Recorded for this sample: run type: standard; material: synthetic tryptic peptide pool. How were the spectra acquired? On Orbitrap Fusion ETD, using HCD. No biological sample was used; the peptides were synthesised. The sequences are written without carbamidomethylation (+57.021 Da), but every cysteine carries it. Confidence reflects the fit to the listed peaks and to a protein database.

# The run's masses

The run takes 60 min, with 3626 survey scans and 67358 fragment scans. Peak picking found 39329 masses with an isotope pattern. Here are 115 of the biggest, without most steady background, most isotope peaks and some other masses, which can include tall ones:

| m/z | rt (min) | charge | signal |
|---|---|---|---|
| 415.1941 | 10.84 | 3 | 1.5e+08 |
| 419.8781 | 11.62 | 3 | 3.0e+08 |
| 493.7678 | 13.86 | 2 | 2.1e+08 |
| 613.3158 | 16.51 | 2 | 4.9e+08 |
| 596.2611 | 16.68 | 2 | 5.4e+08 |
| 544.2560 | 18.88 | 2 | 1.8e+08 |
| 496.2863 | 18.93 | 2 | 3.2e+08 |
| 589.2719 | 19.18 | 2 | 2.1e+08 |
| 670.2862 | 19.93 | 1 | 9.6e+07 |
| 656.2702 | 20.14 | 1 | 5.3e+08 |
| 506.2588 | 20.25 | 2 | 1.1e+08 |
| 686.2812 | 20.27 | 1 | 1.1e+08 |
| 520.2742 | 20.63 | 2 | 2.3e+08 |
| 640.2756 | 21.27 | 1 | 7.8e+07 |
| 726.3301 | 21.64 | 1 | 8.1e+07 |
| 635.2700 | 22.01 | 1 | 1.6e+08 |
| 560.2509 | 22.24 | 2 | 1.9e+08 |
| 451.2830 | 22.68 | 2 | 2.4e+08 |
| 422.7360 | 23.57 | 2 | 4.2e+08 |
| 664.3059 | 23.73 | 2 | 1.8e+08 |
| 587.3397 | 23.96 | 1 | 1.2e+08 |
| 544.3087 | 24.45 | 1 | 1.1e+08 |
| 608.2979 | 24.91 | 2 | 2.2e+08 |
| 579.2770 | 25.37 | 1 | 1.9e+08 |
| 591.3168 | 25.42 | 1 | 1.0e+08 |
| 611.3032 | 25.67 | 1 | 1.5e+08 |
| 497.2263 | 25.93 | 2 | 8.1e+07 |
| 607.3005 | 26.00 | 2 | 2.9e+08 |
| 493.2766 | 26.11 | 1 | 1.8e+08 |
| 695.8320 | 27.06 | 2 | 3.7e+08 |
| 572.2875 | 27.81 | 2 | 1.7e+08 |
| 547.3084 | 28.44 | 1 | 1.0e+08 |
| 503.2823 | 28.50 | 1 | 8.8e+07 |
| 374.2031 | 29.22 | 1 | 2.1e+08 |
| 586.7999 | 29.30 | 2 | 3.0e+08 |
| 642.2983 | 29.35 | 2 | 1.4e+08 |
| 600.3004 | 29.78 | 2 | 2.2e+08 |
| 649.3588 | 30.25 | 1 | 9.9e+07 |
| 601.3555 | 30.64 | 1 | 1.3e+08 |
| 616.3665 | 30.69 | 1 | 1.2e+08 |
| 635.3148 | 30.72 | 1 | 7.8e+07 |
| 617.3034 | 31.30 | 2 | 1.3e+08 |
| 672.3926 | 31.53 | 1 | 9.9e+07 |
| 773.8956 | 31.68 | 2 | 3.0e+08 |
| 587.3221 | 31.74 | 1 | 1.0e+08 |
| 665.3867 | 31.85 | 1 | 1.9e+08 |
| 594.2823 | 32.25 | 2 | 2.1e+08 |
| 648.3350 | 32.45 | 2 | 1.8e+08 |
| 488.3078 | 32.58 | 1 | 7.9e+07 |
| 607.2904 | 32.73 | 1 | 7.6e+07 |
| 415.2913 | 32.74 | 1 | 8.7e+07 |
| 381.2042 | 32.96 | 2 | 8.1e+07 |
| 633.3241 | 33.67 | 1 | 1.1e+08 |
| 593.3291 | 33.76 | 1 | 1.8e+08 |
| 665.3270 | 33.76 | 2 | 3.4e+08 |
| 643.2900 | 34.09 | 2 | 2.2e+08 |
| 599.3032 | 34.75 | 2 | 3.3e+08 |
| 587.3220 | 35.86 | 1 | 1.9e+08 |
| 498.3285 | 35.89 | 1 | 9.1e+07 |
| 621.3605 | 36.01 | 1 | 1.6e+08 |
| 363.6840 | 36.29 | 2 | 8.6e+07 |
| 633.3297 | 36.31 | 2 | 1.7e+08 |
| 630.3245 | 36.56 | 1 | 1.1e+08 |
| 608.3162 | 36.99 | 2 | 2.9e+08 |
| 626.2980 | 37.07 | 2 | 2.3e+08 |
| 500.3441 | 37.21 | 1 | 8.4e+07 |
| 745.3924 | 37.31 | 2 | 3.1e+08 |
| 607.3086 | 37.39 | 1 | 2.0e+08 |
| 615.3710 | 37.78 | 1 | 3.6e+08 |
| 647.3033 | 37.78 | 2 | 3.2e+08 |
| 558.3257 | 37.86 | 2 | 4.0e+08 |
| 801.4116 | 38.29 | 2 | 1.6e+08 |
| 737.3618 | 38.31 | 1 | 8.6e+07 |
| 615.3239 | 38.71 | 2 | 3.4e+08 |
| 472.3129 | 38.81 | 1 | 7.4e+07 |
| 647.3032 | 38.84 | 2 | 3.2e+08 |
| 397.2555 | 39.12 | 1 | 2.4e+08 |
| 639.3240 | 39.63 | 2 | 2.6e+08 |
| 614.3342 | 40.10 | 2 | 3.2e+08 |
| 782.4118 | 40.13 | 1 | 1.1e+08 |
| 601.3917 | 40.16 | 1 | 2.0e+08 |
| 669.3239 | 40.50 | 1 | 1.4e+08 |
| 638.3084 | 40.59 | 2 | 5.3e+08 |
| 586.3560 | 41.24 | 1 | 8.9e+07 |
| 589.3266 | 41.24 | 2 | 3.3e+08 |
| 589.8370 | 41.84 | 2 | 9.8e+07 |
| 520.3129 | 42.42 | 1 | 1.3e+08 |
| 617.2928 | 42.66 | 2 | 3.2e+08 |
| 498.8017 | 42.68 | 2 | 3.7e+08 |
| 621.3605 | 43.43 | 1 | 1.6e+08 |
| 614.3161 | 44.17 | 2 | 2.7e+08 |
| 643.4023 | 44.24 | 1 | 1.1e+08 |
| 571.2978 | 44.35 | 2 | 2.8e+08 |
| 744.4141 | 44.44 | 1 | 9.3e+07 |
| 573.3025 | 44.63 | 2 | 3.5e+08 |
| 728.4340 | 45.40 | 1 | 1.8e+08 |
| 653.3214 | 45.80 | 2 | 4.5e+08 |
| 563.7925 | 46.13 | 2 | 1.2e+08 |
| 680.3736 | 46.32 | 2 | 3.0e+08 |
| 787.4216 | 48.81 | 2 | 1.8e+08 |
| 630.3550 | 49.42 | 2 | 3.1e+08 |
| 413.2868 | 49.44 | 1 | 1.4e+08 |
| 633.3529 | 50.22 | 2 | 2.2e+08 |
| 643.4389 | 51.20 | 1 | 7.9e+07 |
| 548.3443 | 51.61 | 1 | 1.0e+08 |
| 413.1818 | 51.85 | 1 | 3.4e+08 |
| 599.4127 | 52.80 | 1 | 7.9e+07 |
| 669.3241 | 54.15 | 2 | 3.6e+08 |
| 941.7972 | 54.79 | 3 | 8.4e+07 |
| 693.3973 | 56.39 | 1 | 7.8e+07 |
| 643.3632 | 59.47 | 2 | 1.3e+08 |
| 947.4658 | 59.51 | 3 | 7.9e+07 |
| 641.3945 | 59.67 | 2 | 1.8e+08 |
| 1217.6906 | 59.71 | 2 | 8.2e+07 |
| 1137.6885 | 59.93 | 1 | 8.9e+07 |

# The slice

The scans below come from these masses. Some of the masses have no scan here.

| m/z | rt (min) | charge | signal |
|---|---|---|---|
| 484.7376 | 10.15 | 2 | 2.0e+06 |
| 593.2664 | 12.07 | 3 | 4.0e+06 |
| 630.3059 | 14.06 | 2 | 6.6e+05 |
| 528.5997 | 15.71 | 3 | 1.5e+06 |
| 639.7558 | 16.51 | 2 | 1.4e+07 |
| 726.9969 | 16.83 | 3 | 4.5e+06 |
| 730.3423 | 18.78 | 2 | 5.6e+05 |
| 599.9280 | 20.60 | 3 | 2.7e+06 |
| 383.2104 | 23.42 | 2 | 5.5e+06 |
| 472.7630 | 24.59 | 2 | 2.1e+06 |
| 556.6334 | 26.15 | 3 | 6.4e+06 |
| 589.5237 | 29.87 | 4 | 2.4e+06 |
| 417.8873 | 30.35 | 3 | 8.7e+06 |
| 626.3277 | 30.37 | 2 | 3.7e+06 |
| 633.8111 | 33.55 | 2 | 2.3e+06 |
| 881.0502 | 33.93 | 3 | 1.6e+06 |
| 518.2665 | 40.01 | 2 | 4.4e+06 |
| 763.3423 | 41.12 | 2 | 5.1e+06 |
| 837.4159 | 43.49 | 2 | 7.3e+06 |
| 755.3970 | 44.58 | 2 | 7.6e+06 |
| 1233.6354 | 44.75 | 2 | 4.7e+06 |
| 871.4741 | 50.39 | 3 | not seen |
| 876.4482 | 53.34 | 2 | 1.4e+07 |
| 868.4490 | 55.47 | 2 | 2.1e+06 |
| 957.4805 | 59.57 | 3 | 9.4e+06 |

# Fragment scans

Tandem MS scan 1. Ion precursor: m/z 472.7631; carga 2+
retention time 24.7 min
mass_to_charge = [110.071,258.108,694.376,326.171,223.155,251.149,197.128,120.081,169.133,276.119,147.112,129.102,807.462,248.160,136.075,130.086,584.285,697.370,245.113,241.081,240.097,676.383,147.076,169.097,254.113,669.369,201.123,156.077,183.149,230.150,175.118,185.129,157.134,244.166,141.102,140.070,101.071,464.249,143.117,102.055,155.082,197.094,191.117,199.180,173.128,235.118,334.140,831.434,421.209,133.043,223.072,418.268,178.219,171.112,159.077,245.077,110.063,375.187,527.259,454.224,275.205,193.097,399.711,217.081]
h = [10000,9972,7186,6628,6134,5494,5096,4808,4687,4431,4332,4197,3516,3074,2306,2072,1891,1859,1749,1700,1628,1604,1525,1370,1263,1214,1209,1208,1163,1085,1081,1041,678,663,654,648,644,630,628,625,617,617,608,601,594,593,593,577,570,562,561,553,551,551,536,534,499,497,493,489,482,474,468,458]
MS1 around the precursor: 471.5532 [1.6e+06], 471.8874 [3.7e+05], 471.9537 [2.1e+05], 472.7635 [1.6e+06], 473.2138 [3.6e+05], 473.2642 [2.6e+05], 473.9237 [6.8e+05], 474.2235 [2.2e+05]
Leading candidate: HIFEGITK [99%]
Peak assignments: 102.06 -> imm. E | 110.07 -> imm. H | 120.08 -> imm. F | 129.10 -> y1-H2O | 130.09 -> y1-NH3 | 143.12 -> int. GI-CO | 147.11 -> y1 | 171.11 -> int. GI | 201.12 -> y4-NH3++ | 223.16 -> a2 | 230.15 -> y2-H2O | 248.16 -> y2 | 251.15 -> b2 | 334.14 -> int. FEG | 399.71 -> b7++ | 418.27 -> y4 | 464.25 -> precursor-NH3++ | 527.26 -> b4 | 584.29 -> b5 | 669.37 -> a6 | 694.38 -> y6 | 697.37 -> b6 | 807.46 -> y7

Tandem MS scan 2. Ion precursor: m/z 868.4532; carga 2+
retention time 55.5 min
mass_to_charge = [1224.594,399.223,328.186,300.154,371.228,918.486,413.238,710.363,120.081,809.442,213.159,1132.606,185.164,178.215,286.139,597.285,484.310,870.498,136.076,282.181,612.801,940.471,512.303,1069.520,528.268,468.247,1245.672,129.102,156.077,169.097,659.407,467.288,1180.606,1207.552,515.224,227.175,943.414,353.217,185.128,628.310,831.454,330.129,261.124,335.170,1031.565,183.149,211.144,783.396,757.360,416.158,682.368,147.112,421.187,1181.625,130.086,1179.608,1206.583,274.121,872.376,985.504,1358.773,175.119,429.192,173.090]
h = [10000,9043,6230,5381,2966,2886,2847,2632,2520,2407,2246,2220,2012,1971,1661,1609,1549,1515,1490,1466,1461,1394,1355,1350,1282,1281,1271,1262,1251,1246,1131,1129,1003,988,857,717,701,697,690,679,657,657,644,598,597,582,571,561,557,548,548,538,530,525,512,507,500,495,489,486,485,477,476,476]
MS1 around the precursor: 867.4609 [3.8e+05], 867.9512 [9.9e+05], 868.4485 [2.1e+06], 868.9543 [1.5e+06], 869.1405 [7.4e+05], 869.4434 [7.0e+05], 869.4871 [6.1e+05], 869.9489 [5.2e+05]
Leading candidate: LVDAIPALADELVMEH [99%]
Peak assignments: 156.08 -> y1 | 185.16 -> a2 | 213.16 -> b2 | 282.18 -> int. AIP | 286.14 -> int. VDA | 300.15 -> int. DAI | 328.19 -> b3 | 353.22 -> int. AIPA | 371.23 -> a4 | 399.22 -> b4 | 416.16 -> y3 | 429.19 -> int. LADE | 468.25 -> int. PALAD | 484.31 -> a5 | 512.30 -> b5 | 515.22 -> y4 | 597.29 -> int. PALADE | 612.80 -> y11++ | 628.31 -> y5 | 757.36 -> y6 | 872.38 -> y7 | 943.41 -> y8 | 1206.58 -> y11-H2O | 1224.59 -> y11

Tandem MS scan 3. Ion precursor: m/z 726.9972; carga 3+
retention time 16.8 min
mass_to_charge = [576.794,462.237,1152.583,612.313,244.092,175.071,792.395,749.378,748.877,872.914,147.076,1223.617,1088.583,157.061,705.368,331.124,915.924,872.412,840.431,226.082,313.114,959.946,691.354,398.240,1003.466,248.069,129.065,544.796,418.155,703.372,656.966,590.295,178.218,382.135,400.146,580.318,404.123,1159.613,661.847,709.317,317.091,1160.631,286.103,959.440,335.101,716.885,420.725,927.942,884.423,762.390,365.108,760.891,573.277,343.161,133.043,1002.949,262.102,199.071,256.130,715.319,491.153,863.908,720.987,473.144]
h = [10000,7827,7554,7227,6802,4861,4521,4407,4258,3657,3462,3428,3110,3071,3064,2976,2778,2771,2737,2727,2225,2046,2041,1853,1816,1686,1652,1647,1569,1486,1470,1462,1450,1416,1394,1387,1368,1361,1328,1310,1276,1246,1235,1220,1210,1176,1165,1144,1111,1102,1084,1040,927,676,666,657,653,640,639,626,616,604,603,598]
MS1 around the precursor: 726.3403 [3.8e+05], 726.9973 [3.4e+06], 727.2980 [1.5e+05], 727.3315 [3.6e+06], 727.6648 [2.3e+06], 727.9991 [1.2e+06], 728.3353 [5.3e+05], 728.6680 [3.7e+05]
Leading candidate: SSSSSCSSSVAPSQHLQPM(ox)AK [99%]
Peak assignments: 133.04 -> imm. C(cam) | 147.08 -> a2 | 157.06 -> b2-H2O | 175.07 -> b2 | 244.09 -> b3-H2O | 248.07 -> int. SC | 256.13 -> int. APS | 262.10 -> b3 | 317.09 -> int. SSC-H2O | 331.12 -> b4-H2O | 335.10 -> int. SSC | 398.24 -> y4-CH4SO | 418.16 -> b5-H2O | 420.73 -> y7++ | 462.24 -> y4 | 544.80 -> y10-CH4SO++ | 576.79 -> y10++ | 580.32 -> y11-CH4SO++ | 590.30 -> y5 | 612.31 -> y11++ | 661.85 -> y12++ | 691.35 -> int. PSQHLQ | 705.37 -> y13++ | 716.89 -> y14-CH4SO++ | 720.99 -> precursor-H2O+++ | 748.88 -> y14++ | 749.38 -> y14++ iso1 | 792.40 -> y15++ | 840.43 -> y7 | 872.41 -> y16++ | 872.91 -> y16++ iso1 | 915.92 -> y17++ | 959.44 -> y18++ | 959.95 -> y18++ iso1 | 1002.95 -> y19++ | 1088.58 -> y10-CH4SO | 1152.58 -> y10 | 1159.61 -> y11-CH4SO | 1160.63 -> y11-CH4SO iso1 | 1223.62 -> y11

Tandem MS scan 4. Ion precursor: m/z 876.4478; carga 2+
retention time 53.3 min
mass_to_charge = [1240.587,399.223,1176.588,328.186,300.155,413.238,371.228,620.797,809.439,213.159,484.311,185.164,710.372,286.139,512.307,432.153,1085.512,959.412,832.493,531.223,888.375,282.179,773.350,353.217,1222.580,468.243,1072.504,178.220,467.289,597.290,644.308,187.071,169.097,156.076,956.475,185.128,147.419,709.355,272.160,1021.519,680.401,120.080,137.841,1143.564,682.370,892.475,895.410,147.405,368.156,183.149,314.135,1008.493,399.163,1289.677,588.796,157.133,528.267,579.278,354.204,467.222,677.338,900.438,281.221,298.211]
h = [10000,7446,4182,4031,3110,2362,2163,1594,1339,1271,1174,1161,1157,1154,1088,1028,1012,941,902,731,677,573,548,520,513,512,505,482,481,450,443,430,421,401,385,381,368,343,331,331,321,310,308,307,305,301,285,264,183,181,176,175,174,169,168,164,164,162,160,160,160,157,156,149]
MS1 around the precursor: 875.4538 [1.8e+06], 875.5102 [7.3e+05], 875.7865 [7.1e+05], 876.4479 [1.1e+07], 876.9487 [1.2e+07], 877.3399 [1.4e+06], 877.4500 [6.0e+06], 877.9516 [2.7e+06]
Compared with scan 2, the neutral mass is about 15.99 Da heavier. Shared peaks include that scan's b2, b3, b4, b5 and y1. Shifted by that mass: that scan's y3 to 432.15, y4 to 531.22, y5 to 644.31, y6 to 773.35, y7 to 888.38.
Leading candidate: LVDAIPALADELVM(ox)EH [99%]
Peak assignments: 156.08 -> y1 | 157.13 -> int. AI-CO | 169.10 -> int. PA | 185.13 -> int. AI | 185.16 -> a2 | 187.07 -> int. DA | 213.16 -> b2 | 282.18 -> int. AIP | 286.14 -> int. VDA | 300.16 -> int. DAI | 328.19 -> b3 | 353.22 -> int. AIPA | 368.16 -> y3-CH4SO | 371.23 -> a4 | 399.22 -> b4 | 432.15 -> y3 | 467.22 -> y4-CH4SO | 468.24 -> int. PALAD | 484.31 -> a5 | 512.31 -> b5 | 531.22 -> y4 | 588.80 -> y11-CH4SO++ | 597.29 -> int. PALADE | 620.80 -> y11++ | 644.31 -> y5 | 677.34 -> y12++ | 680.40 -> b7 | 709.36 -> y6-CH4SO | 773.35 -> y6 | 888.38 -> y7 | 895.41 -> y8-CH4SO | 959.41 -> y8 | 1008.49 -> y9-CH4SO | 1072.50 -> y9 | 1176.59 -> y11-CH4SO | 1222.58 -> y11-H2O | 1240.59 -> y11 | 1289.68 -> y12-CH4SO

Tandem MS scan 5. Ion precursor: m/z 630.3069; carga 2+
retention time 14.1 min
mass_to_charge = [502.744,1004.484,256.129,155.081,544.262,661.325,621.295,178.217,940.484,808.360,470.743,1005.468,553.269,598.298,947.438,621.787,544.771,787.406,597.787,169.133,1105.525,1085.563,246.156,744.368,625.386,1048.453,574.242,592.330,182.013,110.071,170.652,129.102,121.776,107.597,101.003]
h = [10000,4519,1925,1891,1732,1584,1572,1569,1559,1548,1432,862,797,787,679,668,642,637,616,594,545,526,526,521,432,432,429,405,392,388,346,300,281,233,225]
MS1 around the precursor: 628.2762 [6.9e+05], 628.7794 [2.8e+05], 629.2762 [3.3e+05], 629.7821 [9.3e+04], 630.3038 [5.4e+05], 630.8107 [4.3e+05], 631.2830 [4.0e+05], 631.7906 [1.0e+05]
Leading candidate: GPTPVM(ox)GTQEAR [90%]
Peak assignments: 155.08 -> b2 | 246.16 -> y2 | 256.13 -> b3 | 470.74 -> y9-CH4SO++ | 502.74 -> y9++ | 544.26 -> y10-H2O++ | 544.77 -> y10-H2O++ iso1 | 553.27 -> y10++ | 598.30 -> precursor-CH4SO++ | 621.30 -> precursor-H2O++ | 621.79 -> precursor-NH3++ | 661.33 -> y6 | 744.37 -> y7-CH4SO | 808.36 -> y7 | 940.48 -> y9-CH4SO | 1004.48 -> y9 | 1105.53 -> y10

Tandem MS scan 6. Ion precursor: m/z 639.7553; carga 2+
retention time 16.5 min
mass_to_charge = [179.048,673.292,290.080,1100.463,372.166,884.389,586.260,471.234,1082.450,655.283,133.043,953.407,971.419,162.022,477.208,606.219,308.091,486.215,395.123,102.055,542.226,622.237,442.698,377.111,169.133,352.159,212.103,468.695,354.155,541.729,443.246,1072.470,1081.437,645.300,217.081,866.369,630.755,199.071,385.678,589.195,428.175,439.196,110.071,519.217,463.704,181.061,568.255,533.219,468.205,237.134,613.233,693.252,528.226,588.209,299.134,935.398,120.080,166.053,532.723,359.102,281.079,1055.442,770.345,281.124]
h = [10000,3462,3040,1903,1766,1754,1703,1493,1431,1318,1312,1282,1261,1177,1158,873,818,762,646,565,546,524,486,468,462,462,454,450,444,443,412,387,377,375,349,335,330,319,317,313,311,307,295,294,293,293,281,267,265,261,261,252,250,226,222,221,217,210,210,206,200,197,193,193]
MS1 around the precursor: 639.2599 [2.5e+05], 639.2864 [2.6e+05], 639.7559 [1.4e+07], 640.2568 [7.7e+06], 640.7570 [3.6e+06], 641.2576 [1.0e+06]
Leading candidate: FSHVDSPNSEC [99%]
Peak assignments: 102.06 -> imm. E | 110.07 -> imm. H | 120.08 -> imm. F | 133.04 -> imm. C(cam) | 179.05 -> y1 | 199.07 -> int. SE-H2O | 212.10 -> int. PN | 217.08 -> int. SE | 237.13 -> int. HV | 281.12 -> int. SPN-H2O | 290.08 -> y2-H2O | 299.13 -> int. SPN | 308.09 -> y2 | 352.16 -> int. HVD | 354.16 -> b3-H2O | 372.17 -> b3 | 377.11 -> y3-H2O | 385.68 -> b7++ | 395.12 -> y3 | 428.18 -> int. PNSE | 439.20 -> int. SHVD | 442.70 -> b8++ | 443.25 -> a4 | 471.23 -> b4 | 477.21 -> b9-H2O++ | 486.22 -> b9++ | 541.73 -> b10-H2O++ | 542.23 -> b10-NH3++ | 568.26 -> b5-H2O | 586.26 -> b5 | 588.21 -> y5-H2O | 589.20 -> y5-NH3 | 606.22 -> y5 | 630.76 -> precursor-H2O++ | 645.30 -> a6 | 655.28 -> b6-H2O | 673.29 -> b6 | 693.25 -> y6 | 770.35 -> b7 | 884.39 -> b8 | 953.41 -> b9-H2O | 971.42 -> b9 | 1072.47 -> a10 | 1082.45 -> b10-H2O | 1100.46 -> b10

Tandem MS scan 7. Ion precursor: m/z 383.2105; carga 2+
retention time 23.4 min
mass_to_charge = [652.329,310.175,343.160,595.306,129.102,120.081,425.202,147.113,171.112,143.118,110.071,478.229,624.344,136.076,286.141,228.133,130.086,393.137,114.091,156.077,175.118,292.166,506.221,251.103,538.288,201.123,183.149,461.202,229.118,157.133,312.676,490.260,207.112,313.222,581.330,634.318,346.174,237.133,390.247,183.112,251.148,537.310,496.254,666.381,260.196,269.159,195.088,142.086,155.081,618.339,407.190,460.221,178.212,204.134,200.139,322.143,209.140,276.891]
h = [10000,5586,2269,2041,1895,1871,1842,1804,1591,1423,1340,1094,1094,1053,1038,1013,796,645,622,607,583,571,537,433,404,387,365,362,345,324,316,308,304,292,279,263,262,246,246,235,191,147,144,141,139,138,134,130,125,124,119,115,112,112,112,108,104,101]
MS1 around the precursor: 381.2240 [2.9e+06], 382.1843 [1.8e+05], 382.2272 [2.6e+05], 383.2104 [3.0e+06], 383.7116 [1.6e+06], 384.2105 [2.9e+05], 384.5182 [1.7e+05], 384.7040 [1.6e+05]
Leading candidate: LGGIDYK [99%]
Peak assignments: 129.10 -> y1-H2O | 130.09 -> y1-NH3 | 136.08 -> imm. Y | 143.12 -> a2 | 147.11 -> y1 | 171.11 -> b2 | 200.14 -> a3 | 201.12 -> int. ID-CO | 228.13 -> b3 | 229.12 -> int. ID | 286.14 -> int. GID | 292.17 -> y2-H2O | 310.18 -> y2 | 343.16 -> int. GGID | 407.19 -> y3-H2O | 425.20 -> y3 | 538.29 -> y4 | 595.31 -> y5 | 634.32 -> y6-H2O | 652.33 -> y6

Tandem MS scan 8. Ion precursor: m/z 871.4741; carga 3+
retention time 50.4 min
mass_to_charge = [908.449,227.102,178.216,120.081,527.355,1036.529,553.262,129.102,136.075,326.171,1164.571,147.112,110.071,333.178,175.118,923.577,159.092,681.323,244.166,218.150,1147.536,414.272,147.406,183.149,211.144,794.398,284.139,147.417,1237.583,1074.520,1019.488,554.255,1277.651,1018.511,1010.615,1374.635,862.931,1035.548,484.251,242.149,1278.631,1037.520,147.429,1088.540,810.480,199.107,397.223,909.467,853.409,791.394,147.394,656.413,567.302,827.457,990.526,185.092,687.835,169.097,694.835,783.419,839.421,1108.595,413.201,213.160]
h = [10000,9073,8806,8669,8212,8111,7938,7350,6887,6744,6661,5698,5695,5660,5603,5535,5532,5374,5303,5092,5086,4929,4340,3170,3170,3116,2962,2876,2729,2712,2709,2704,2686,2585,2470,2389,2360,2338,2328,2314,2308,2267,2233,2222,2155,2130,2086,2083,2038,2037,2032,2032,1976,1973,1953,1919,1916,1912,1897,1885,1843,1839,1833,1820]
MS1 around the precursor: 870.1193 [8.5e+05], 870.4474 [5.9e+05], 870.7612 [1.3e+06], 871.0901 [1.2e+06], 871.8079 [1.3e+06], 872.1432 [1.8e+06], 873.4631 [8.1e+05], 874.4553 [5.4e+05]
Leading candidate: SVKVLPWLSPEVLQQNLQGYDAK [99%]
Peak assignments: 129.10 -> y1-H2O | 136.08 -> imm. Y | 147.11 -> y1 | 159.09 -> imm. W | 169.10 -> b2-H2O | 183.15 -> int. LP-CO | 185.09 -> int. SP | 199.11 -> int. PE-CO | 211.14 -> int. LP | 213.16 -> int. VL | 218.15 -> y2 | 227.10 -> int. PE | 242.15 -> int. LQ | 284.14 -> int. PW | 326.17 -> int. PEV | 333.18 -> y3 | 397.22 -> int. LPW | 413.20 -> int. SPEV | 414.27 -> b4 | 484.25 -> int. PWLS | 527.36 -> b5 | 553.26 -> y5 | 681.32 -> y6 | 794.40 -> y7 | 810.48 -> b7 | 908.45 -> y8 | 909.47 -> y8 iso1 | 923.58 -> b8 | 1010.62 -> b9 | 1018.51 -> y9-H2O | 1019.49 -> y9-NH3 | 1147.54 -> y10-NH3 | 1164.57 -> y10 | 1277.65 -> y11

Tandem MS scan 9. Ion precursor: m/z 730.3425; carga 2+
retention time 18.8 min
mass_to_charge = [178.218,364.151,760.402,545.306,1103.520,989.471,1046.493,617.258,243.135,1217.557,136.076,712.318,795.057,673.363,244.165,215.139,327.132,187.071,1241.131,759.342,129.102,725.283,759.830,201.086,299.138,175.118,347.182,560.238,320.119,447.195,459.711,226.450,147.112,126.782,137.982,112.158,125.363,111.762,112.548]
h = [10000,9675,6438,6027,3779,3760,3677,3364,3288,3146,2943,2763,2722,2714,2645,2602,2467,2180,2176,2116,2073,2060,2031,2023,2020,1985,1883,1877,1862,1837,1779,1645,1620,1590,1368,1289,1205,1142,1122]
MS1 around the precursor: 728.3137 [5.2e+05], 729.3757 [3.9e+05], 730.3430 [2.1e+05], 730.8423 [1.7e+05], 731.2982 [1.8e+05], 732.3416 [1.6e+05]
Leading candidate: LENGGGGDSGAGALER [99%]
Peak assignments: 175.12 -> y1 | 215.14 -> a2 | 243.14 -> b2 | 545.31 -> y5 | 673.36 -> y7 | 760.40 -> y8 | 989.47 -> y11 | 1046.49 -> y12 | 1103.52 -> y13 | 1217.56 -> y14

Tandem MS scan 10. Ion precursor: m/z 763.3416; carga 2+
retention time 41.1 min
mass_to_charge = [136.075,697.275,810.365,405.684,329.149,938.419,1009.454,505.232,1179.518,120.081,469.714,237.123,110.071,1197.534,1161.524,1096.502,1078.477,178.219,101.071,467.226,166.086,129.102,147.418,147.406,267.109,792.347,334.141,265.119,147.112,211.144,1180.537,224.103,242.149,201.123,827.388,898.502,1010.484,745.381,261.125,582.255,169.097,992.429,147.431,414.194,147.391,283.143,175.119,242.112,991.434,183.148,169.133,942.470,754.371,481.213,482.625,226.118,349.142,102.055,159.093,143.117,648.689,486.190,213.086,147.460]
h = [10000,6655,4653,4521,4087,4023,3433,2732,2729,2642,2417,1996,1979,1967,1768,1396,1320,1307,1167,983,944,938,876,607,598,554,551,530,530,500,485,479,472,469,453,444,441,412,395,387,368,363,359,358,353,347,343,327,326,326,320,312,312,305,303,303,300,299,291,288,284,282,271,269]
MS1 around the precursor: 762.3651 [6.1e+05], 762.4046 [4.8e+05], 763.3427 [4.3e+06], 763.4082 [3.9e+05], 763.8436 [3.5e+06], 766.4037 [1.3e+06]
Leading candidate: HESLDDLQASTYF [99%]
Peak assignments: 101.07 -> imm. Q | 102.06 -> imm. E | 110.07 -> imm. H | 120.08 -> imm. F | 136.08 -> imm. Y | 166.09 -> y1 | 201.12 -> int. SL | 237.12 -> int. TY-CO | 242.15 -> int. LQ | 265.12 -> int. TY | 267.11 -> b2 | 329.15 -> y2 | 349.14 -> b6++ | 405.68 -> b7++ | 467.23 -> b4 | 469.71 -> b8++ | 505.23 -> b9++ | 582.26 -> b5 | 697.28 -> b6 | 792.35 -> b7-H2O | 810.37 -> b7 | 938.42 -> b8 | 992.43 -> b9-NH3 | 1009.45 -> b9 | 1078.48 -> b10-H2O | 1179.52 -> b11-H2O | 1180.54 -> b11-H2O iso1 | 1197.53 -> b11

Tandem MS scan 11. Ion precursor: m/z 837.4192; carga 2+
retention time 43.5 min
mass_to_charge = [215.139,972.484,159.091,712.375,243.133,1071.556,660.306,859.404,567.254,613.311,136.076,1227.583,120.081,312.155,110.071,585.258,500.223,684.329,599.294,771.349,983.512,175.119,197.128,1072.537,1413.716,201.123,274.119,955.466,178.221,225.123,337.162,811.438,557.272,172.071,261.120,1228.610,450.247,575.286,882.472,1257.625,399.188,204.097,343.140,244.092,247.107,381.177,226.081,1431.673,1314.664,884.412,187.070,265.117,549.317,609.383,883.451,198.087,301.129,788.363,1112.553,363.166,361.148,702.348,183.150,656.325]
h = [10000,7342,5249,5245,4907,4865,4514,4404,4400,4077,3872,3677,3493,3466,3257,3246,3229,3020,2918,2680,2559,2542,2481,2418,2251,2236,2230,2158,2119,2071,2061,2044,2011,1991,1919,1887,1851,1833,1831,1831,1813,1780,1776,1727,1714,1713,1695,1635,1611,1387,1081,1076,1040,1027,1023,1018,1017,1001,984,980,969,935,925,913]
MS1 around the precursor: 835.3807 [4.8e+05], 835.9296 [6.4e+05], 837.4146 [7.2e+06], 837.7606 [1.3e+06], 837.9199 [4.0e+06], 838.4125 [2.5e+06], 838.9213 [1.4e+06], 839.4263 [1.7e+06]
Leading candidate: ELSSWVLAQHYVGNA [99%]
Peak assignments: 110.07 -> imm. H | 136.08 -> imm. Y | 159.09 -> imm. W | 172.07 -> int. GN | 187.07 -> y2-NH3 | 201.12 -> int. LS | 204.10 -> y2 | 215.14 -> a2 | 225.12 -> b2-H2O | 243.13 -> b2 | 244.09 -> y3-NH3 | 261.12 -> y3 | 274.12 -> int. SW | 301.13 -> int. HY | 312.16 -> b3-H2O | 337.16 -> int. AQH | 343.14 -> int. SSW-H2O | 361.15 -> int. SSW | 399.19 -> b4-H2O | 450.25 -> int. LAQH | 500.22 -> int. AQHY | 585.26 -> b5-H2O | 660.31 -> y6 | 684.33 -> b6-H2O | 702.35 -> b6 | 771.35 -> y7-NH3 | 788.36 -> y7 | 859.40 -> y8 | 955.47 -> y9-NH3 | 972.48 -> y9 | 1071.56 -> y10 | 1257.63 -> y11 | 1314.66 -> b11 | 1413.72 -> b12 | 1431.67 -> y13

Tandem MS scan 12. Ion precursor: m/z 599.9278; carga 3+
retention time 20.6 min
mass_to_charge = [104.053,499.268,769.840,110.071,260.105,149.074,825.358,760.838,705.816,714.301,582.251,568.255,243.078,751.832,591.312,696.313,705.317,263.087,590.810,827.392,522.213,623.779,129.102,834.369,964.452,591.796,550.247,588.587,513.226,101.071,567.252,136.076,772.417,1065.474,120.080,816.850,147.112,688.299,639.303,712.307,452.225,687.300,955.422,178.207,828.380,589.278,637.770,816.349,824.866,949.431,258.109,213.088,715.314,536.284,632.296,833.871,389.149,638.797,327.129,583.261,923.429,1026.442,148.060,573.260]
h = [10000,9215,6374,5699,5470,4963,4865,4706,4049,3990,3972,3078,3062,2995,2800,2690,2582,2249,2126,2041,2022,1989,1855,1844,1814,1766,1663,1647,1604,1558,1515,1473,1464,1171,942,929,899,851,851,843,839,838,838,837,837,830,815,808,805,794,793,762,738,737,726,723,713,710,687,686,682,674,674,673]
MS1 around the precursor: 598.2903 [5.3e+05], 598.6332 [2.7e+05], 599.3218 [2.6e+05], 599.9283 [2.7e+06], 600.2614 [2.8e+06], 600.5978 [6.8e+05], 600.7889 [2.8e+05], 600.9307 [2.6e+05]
Leading candidate: MQESQETHISNHLDE [99%]
Peak assignments: 101.07 -> imm. Q | 104.05 -> imm. M | 110.07 -> imm. H | 148.06 -> y1 | 243.08 -> b2-NH3 | 258.11 -> int. QE | 260.11 -> b2 | 263.09 -> y2 | 389.15 -> b3 | 452.23 -> int. HISN | 513.23 -> y4 | 705.32 -> y12++ | 705.82 -> y12++ iso1 | 714.30 -> y6 | 715.31 -> y6 iso1 | 760.84 -> y13-H2O++ | 769.84 -> y13++ | 816.85 -> b14-H2O++ | 824.87 -> y14-H2O++ | 825.36 -> y14-NH3++ | 827.39 -> y7 | 833.87 -> y14++ | 964.45 -> y8 | 1065.47 -> y9

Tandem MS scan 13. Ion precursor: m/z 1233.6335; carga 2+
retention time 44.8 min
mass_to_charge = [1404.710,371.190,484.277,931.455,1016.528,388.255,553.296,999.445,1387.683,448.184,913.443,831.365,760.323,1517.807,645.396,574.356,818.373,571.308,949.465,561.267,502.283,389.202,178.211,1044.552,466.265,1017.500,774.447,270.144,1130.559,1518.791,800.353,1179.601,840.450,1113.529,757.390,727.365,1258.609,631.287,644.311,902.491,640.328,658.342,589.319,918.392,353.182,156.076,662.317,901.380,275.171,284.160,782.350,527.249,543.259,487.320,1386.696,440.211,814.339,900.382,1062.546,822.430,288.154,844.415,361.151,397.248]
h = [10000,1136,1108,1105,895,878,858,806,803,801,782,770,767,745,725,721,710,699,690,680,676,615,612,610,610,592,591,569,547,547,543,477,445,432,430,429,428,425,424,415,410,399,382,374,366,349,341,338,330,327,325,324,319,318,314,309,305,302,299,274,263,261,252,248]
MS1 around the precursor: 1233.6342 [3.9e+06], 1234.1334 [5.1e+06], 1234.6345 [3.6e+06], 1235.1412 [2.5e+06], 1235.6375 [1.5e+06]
Leading candidate: SSLTLSSCLIPQYNQEASVLQK [99%]
Peak assignments: 270.14 -> b3-H2O | 275.17 -> y2 | 288.15 -> b3 | 361.15 -> int. SCL | 371.19 -> b4-H2O | 388.26 -> y3 | 389.20 -> b4 | 448.18 -> int. LSSC | 484.28 -> b5-H2O | 487.32 -> y4 | 502.28 -> b5 | 571.31 -> b6-H2O | 574.36 -> y5 | 589.32 -> b6 | 631.29 -> int. PQYNQ | 645.40 -> y6 | 658.34 -> b7-H2O | 760.32 -> int. PQYNQE | 818.37 -> b8-H2O | 902.49 -> y8 | 931.46 -> b9-H2O | 949.47 -> b9 | 1016.53 -> y9 | 1044.55 -> b10-H2O | 1062.55 -> b10 | 1179.60 -> y10 | 1386.70 -> y12-H2O | 1387.68 -> y12-NH3 | 1404.71 -> y12 | 1517.81 -> y13 | 1518.79 -> y13 iso1

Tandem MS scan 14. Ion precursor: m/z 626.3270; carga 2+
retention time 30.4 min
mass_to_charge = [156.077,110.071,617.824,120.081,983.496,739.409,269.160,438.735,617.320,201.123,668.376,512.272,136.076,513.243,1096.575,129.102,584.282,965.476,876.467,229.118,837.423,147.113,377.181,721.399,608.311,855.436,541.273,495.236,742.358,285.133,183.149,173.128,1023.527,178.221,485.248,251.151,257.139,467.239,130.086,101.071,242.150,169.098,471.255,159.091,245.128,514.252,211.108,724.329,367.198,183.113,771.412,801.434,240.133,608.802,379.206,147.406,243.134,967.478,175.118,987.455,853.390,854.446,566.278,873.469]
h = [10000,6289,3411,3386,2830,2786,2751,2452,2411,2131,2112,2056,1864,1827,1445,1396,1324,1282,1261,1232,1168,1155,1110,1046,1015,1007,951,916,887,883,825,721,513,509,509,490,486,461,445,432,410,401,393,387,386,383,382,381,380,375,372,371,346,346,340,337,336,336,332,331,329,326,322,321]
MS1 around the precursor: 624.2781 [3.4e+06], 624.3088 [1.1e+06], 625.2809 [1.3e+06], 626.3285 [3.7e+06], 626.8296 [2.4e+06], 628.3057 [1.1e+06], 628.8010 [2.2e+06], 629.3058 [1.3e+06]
Leading candidate: EVFHAGTLQIH [99%]
Peak assignments: 101.07 -> imm. Q | 110.07 -> imm. H | 120.08 -> imm. F | 156.08 -> y1 | 201.12 -> a2 | 211.11 -> b2-H2O | 229.12 -> b2 | 242.15 -> int. LQ | 251.15 -> y2-H2O | 257.14 -> int. FH-CO | 269.16 -> y2 | 285.13 -> int. FH | 379.21 -> y3-H2O | 438.74 -> y8++ | 485.25 -> a4 | 495.24 -> b4-H2O | 512.27 -> y9++ | 513.24 -> b4 | 514.25 -> b4 iso1 | 566.28 -> b5-H2O | 584.28 -> b5 | 617.32 -> precursor-H2O++ | 617.82 -> precursor-H2O++ iso1 | 668.38 -> y6 | 721.40 -> y7-H2O | 739.41 -> y7 | 742.36 -> b7 | 837.42 -> b8-H2O | 855.44 -> b8 | 876.47 -> y8 | 965.48 -> b9-H2O | 983.50 -> b9 | 1023.53 -> y9 | 1096.58 -> b10

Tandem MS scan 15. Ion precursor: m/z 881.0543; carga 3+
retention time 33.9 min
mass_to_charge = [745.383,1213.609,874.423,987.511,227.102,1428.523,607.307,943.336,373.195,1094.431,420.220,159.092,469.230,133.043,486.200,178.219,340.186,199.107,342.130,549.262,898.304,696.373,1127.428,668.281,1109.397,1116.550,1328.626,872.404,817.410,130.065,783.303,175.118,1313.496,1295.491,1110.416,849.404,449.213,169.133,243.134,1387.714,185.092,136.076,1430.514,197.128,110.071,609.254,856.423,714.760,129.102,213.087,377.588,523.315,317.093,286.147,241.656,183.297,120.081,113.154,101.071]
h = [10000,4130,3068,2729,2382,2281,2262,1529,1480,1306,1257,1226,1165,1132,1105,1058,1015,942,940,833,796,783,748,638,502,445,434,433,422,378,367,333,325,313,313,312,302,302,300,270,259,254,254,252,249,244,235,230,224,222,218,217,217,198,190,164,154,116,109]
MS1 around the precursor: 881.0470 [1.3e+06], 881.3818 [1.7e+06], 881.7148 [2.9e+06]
Leading candidate: SSCPVHDCPSWDPERLEPVETGS [90%]
Peak assignments: 110.07 -> imm. H | 133.04 -> imm. C(cam) | 159.09 -> imm. W | 317.09 -> b3-H2O | 340.19 -> int. LEP | 342.13 -> int. DPE | 449.21 -> int. PVHD | 486.20 -> int. PSWD | 607.31 -> y11++ | 668.28 -> b6 | 714.76 -> b12++ | 783.30 -> b7 | 943.34 -> b8 | 987.51 -> y9 | 1109.40 -> b10-H2O | 1110.42 -> b10-H2O iso1 | 1116.55 -> y10 | 1127.43 -> b10 | 1213.61 -> y11 | 1295.49 -> b11-H2O | 1313.50 -> b11 | 1328.63 -> y12 | 1428.52 -> b12

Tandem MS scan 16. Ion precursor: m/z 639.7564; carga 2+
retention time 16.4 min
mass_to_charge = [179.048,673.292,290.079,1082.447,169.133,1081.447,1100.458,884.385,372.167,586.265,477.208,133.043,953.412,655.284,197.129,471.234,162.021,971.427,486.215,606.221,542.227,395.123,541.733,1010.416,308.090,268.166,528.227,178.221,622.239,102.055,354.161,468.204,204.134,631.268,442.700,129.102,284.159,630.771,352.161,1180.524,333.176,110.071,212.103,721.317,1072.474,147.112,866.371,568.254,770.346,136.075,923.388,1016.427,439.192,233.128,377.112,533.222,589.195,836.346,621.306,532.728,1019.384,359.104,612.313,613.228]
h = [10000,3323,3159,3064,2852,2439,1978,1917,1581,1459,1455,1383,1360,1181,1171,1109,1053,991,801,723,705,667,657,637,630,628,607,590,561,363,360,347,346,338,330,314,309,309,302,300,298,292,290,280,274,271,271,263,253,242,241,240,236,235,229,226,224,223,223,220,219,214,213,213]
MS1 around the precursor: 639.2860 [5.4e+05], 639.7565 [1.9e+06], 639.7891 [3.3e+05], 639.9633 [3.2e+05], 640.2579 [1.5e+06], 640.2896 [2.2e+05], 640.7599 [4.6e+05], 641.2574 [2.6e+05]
The same precursor as scan 6 and at about the same time. Shared peaks include scan 6's b8++, b9, b9++, b10, y1, y2, y3 and y5.
Leading candidate: FSHVDSPNSEC [99%]
Peak assignments: 102.06 -> imm. E | 110.07 -> imm. H | 133.04 -> imm. C(cam) | 179.05 -> y1 | 212.10 -> int. PN | 290.08 -> y2-H2O | 308.09 -> y2 | 352.16 -> int. HVD | 354.16 -> b3-H2O | 372.17 -> b3 | 377.11 -> y3-H2O | 395.12 -> y3 | 439.19 -> int. SHVD | 442.70 -> b8++ | 471.23 -> b4 | 477.21 -> b9-H2O++ | 486.22 -> b9++ | 541.73 -> b10-H2O++ | 542.23 -> b10-NH3++ | 568.25 -> b5-H2O | 586.27 -> b5 | 589.20 -> y5-NH3 | 606.22 -> y5 | 655.28 -> b6-H2O | 673.29 -> b6 | 770.35 -> b7 | 866.37 -> b8-H2O | 884.39 -> b8 | 953.41 -> b9-H2O | 971.43 -> b9 | 1072.47 -> a10 | 1082.45 -> b10-H2O | 1100.46 -> b10

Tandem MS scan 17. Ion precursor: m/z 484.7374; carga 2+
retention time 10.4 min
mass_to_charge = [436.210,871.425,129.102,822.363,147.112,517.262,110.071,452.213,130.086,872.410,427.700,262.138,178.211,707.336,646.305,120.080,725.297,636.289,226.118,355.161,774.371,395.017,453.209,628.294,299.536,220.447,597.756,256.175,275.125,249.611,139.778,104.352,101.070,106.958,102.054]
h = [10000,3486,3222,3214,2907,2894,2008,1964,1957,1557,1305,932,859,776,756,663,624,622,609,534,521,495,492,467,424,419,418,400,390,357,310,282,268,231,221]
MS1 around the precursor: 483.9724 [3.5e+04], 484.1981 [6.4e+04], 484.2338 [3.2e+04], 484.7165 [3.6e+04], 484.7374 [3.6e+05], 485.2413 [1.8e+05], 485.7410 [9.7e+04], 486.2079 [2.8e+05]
Leading candidate: PPQEPSADK [99%]
Peak assignments: 101.07 -> imm. Q | 102.05 -> imm. E | 129.10 -> y1-H2O | 130.09 -> y1-NH3 | 147.11 -> y1 | 226.12 -> int. PQ | 262.14 -> y2 | 355.16 -> int. PQE | 427.70 -> y8-NH3++ | 436.21 -> y8++ | 452.21 -> b4 | 453.21 -> b4 iso1 | 517.26 -> y5 | 628.29 -> y6-H2O | 636.29 -> b6 | 646.31 -> y6 | 707.34 -> b7 | 774.37 -> y7 | 822.36 -> b8 | 871.43 -> y8

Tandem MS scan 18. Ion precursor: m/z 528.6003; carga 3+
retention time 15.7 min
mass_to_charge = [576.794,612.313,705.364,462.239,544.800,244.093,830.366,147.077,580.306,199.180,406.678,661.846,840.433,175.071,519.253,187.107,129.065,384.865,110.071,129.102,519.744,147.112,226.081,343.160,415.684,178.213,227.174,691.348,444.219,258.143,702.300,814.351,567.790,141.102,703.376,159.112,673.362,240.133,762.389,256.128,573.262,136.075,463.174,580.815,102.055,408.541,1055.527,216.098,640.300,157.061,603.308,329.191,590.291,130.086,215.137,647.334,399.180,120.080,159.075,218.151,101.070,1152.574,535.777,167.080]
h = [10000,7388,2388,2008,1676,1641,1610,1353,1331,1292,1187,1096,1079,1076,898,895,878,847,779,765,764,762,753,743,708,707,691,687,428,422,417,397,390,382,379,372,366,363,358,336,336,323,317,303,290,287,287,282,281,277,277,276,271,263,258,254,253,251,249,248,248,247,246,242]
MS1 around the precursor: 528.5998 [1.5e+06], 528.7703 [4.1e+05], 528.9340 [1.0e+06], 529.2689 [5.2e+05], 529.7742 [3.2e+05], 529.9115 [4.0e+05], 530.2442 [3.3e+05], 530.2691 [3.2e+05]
Against scan 3, the neutral mass is about 595.19 Da lighter. Shared peaks include scan 3's y4, y5, y7, y10, y10++, y11++, y12++ and y13++.
Leading candidate: SSSVAPSQHLQPM(ox)AK [99%]
Peak assignments: 101.07 -> imm. Q | 110.07 -> imm. H | 129.10 -> y1-H2O | 130.09 -> y1-NH3 | 147.08 -> a2 | 147.11 -> y1 | 157.06 -> b2-H2O | 159.11 -> int. SV-CO | 175.07 -> b2 | 187.11 -> int. SV | 216.10 -> int. SQ | 218.15 -> y2 | 240.13 -> int. SVA-H2O | 244.09 -> b3-H2O | 256.13 -> int. APS | 258.14 -> int. SVA | 343.16 -> b4-H2O | 444.22 -> y4-H2O | 462.24 -> y4 | 519.25 -> y9-H2O++ | 519.74 -> y9-NH3++ | 544.80 -> y10-CH4SO++ | 567.79 -> y10-H2O++ | 573.26 -> y5-NH3 | 576.79 -> y10++ | 580.31 -> y11-CH4SO++ | 580.82 -> y11-CH4SO++ iso1 | 590.29 -> y5 | 603.31 -> y11-H2O++ | 612.31 -> y11++ | 661.85 -> y12++ | 673.36 -> y13-CH4SO++ | 691.35 -> int. PSQHLQ | 703.38 -> y6 | 705.36 -> y13++ | 840.43 -> y7 | 1055.53 -> y9 | 1152.57 -> y10

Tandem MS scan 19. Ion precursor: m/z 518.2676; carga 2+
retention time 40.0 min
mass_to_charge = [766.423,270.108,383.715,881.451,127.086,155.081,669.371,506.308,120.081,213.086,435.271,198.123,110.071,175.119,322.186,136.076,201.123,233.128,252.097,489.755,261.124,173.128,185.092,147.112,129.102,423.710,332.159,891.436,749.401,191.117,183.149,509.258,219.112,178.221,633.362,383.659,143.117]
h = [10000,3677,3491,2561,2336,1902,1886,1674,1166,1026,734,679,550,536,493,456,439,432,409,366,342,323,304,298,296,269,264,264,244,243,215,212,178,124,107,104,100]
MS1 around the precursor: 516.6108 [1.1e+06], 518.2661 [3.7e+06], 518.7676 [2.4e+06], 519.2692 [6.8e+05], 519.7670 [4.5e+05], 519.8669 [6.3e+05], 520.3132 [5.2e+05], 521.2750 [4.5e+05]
Leading candidate: GPDPYALFR [99%]
Peak assignments: 120.08 -> imm. F | 127.09 -> a2 | 136.08 -> imm. Y | 155.08 -> b2 | 175.12 -> y1 | 185.09 -> int. PD-CO | 213.09 -> int. PD | 233.13 -> int. PY-CO | 252.10 -> b3-H2O | 261.12 -> int. PY | 270.11 -> b3 | 322.19 -> y2 | 332.16 -> int. PYA | 383.72 -> y6++ | 435.27 -> y3 | 489.76 -> y8++ | 506.31 -> y4 | 509.26 -> precursor-H2O++ | 669.37 -> y5 | 749.40 -> y6-NH3 | 766.42 -> y6 | 881.45 -> y7

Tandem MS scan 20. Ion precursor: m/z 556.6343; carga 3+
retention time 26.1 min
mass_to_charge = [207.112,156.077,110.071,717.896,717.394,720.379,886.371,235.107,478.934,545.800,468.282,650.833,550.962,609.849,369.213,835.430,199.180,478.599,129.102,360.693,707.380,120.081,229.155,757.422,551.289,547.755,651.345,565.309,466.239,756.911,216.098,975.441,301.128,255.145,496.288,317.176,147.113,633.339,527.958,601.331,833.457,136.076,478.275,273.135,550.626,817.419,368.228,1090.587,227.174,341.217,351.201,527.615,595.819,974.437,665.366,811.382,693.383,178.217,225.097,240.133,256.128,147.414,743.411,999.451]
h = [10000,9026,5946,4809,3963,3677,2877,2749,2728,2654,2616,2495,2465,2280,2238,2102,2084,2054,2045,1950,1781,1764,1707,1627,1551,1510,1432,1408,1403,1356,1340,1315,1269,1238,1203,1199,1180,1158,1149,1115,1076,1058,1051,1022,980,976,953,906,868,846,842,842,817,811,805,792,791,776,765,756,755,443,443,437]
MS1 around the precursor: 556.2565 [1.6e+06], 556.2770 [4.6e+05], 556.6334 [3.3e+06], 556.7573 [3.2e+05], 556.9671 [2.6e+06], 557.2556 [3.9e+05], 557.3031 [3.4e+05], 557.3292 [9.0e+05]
Leading candidate: SFSQKGSLISHQLVH [99%]
Peak assignments: 110.07 -> imm. H | 120.08 -> imm. F | 156.08 -> y1 | 199.18 -> int. LI-CO | 207.11 -> a2 | 216.10 -> int. SQ | 225.10 -> int. SH | 227.17 -> int. LI | 235.11 -> b2 | 240.13 -> y4-NH3++ | 255.15 -> y2 | 317.18 -> y5++ | 341.22 -> int. QLV | 360.69 -> y6++ | 368.23 -> y3 | 466.24 -> int. ISHQ | 478.28 -> y4-H2O | 478.60 -> y13+++ | 478.93 -> y13+++ iso1 | 496.29 -> y4 | 527.62 -> y14+++ | 527.96 -> y14+++ iso1 | 545.80 -> y10++ | 550.63 -> precursor-H2O+++ | 550.96 -> precursor-NH3+++ | 551.29 -> precursor-NH3+++ iso1 | 601.33 -> y11-NH3++ | 609.85 -> y11++ | 633.34 -> y5 | 650.83 -> b12++ | 651.35 -> b12++ iso1 | 665.37 -> y12-NH3++ | 707.38 -> b13++ | 717.39 -> y13++ | 717.90 -> y13++ iso1 | 720.38 -> y6 | 756.91 -> b14++ | 757.42 -> b14++ iso1 | 817.42 -> b8-H2O | 833.46 -> y7 | 835.43 -> b8 | 1090.59 -> y10

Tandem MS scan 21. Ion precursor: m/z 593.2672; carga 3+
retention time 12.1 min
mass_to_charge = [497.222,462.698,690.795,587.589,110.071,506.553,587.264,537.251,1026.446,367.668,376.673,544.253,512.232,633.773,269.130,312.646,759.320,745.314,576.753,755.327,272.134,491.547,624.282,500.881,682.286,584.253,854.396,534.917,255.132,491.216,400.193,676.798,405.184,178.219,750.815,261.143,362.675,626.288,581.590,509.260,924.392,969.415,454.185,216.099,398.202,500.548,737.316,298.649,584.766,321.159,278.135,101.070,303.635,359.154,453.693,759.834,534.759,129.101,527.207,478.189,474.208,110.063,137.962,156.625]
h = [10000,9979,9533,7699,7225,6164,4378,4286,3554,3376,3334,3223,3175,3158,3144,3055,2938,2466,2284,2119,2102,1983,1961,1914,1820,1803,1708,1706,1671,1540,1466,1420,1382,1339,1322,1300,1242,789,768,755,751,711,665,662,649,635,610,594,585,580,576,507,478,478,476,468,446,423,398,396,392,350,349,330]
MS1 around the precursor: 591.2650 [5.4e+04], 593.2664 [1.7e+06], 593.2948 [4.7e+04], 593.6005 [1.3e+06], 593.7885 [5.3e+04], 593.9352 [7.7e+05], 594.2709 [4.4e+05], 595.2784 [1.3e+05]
Leading candidate: RDQHSQGDVENNHIE [99%]
Peak assignments: 101.07 -> imm. Q | 110.07 -> imm. H | 216.10 -> int. SQ | 261.14 -> y2 | 269.13 -> b4++ | 272.13 -> b2 | 312.65 -> b5++ | 367.67 -> b6-H2O++ | 376.67 -> b6++ | 398.20 -> y3 | 400.19 -> b3 | 405.18 -> b7++ | 453.69 -> b8-H2O++ | 454.19 -> b8-NH3++ | 462.70 -> b8++ | 509.26 -> a4 | 537.25 -> b4 | 576.75 -> b10++ | 587.26 -> precursor-H2O+++ | 587.59 -> precursor-NH3+++ | 624.28 -> b5 | 626.29 -> y5 | 633.77 -> b11++ | 682.29 -> b12-NH3++ | 690.80 -> b12++ | 737.32 -> y6-H2O | 745.31 -> y13-NH3++ | 750.82 -> b13-NH3++ | 755.33 -> y6 | 759.32 -> b13++ | 759.83 -> b13++ iso1 | 854.40 -> y7 | 924.39 -> b8 | 969.42 -> y8 | 1026.45 -> y9

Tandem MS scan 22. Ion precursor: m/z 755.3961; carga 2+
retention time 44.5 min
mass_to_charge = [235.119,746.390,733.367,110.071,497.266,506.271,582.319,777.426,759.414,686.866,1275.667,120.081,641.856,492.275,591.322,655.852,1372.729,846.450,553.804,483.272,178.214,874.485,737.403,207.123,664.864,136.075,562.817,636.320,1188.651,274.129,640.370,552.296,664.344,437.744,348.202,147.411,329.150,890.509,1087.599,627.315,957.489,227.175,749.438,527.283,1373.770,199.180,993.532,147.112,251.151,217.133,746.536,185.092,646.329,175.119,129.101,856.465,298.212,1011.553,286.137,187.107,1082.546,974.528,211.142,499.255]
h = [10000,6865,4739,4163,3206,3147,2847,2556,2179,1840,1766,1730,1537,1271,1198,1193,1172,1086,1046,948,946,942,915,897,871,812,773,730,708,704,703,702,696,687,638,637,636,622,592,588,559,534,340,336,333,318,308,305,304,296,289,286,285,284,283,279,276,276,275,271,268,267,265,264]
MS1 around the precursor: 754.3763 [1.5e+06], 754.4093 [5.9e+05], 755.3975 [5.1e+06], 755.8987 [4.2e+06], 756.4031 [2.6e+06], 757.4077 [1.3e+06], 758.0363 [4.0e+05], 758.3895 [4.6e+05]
Leading candidate: HPSTLQLPHLGFY [99%]
Peak assignments: 110.07 -> imm. H | 120.08 -> imm. F | 136.08 -> imm. Y | 185.09 -> int. PS | 207.12 -> a2 | 211.14 -> int. LP | 235.12 -> b2 | 251.15 -> int. HL | 286.14 -> int. PST | 329.15 -> y2 | 348.20 -> int. LPH | 437.74 -> b8++ | 497.27 -> b9-H2O++ | 499.26 -> y4 | 506.27 -> b9++ | 527.28 -> int. PSTLQ | 552.30 -> int. PHLGF | 553.80 -> b10-H2O++ | 562.82 -> b10++ | 582.32 -> b11-H2O++ | 591.32 -> b11++ | 636.32 -> y5 | 640.37 -> int. PSTLQL | 646.33 -> b6-H2O | 655.85 -> b12-H2O++ | 664.34 -> b6 | 664.86 -> b12++ | 686.87 -> y12++ | 733.37 -> y6 | 746.39 -> precursor-H2O++ | 749.44 -> a7 | 759.41 -> b7-H2O | 777.43 -> b7 | 846.45 -> y7 | 856.47 -> b8-H2O | 874.49 -> b8 | 957.49 -> y8-NH3 | 974.53 -> y8 | 993.53 -> b9-H2O | 1011.55 -> b9 | 1087.60 -> y9 | 1188.65 -> y10 | 1275.67 -> y11 | 1372.73 -> y12

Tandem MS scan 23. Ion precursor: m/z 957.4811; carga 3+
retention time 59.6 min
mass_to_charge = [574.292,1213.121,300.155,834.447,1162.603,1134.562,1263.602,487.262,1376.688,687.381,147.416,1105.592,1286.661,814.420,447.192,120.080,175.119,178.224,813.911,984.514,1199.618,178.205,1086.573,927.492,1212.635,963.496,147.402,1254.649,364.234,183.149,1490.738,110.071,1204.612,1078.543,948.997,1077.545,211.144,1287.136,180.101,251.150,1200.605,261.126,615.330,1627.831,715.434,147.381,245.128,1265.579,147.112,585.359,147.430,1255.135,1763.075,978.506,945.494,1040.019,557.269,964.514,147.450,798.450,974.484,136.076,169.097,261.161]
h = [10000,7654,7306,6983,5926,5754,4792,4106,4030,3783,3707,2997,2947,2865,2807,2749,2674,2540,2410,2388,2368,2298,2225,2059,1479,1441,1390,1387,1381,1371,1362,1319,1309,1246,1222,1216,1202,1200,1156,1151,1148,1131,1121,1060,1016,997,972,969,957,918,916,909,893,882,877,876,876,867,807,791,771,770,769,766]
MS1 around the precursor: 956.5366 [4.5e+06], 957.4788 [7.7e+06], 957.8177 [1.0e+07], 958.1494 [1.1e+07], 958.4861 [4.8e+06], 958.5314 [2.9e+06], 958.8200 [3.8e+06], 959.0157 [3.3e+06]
Leading candidate: ADIM(ox)TNLQDIIHLLEGNEFISPQSR [99%]
Peak assignments: 110.07 -> imm. H | 120.08 -> imm. F | 175.12 -> y1 | 245.13 -> y2-NH3 | 251.15 -> int. IH | 261.13 -> int. IM(ox) | 261.16 -> int. FI | 300.16 -> b3 | 364.23 -> int. IIH | 447.19 -> b4 | 487.26 -> y4 | 557.27 -> y5-NH3 | 574.29 -> y5 | 687.38 -> y6 | 813.91 -> y14++ | 814.42 -> y14++ iso1 | 834.45 -> y7 | 945.49 -> y8-H2O | 963.50 -> y8 | 964.51 -> y8 iso1 | 984.51 -> y17++ | 1040.02 -> y18-NH3++ | 1077.55 -> y9 | 1078.54 -> y9 iso1 | 1134.56 -> y10 | 1212.64 -> y21++ | 1263.60 -> y11 | 1376.69 -> y12

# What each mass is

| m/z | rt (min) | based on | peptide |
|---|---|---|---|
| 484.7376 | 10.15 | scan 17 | PPQEPSADK |
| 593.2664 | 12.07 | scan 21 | RDQHSQGDVENNHIE |
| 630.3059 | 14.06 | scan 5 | GPTPVM(ox)GTQEAR |
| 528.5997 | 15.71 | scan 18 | SSSVAPSQHLQPM(ox)AK |
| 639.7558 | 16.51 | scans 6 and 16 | FSHVDSPNSEC |
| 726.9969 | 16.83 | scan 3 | SSSSSCSSSVAPSQHLQPM(ox)AK |
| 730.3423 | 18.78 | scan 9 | LENGGGGDSGAGALER |
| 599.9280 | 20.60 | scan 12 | MQESQETHISNHLDE |
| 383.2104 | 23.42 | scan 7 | LGGIDYK |
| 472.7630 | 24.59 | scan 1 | HIFEGITK |
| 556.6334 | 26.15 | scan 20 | SFSQKGSLISHQLVH |
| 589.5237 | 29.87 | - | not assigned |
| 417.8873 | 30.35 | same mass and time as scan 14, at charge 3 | EVFHAGTLQIH |
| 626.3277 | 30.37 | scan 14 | EVFHAGTLQIH |
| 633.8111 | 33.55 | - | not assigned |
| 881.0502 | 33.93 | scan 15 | SSCPVHDCPSWDPERLEPVETGS |
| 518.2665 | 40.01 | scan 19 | GPDPYALFR |
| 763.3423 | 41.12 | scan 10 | HESLDDLQASTYF |
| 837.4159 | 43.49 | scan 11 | ELSSWVLAQHYVGNA |
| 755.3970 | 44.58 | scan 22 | HPSTLQLPHLGFY |
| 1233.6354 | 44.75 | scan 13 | SSLTLSSCLIPQYNQEASVLQK |
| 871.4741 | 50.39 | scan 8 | SVKVLPWLSPEVLQQNLQGYDAK |
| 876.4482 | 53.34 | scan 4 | LVDAIPALADELVM(ox)EH |
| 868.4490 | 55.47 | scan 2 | LVDAIPALADELVMEH |
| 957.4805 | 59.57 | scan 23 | ADIM(ox)TNLQDIIHLLEGNEFISPQSR |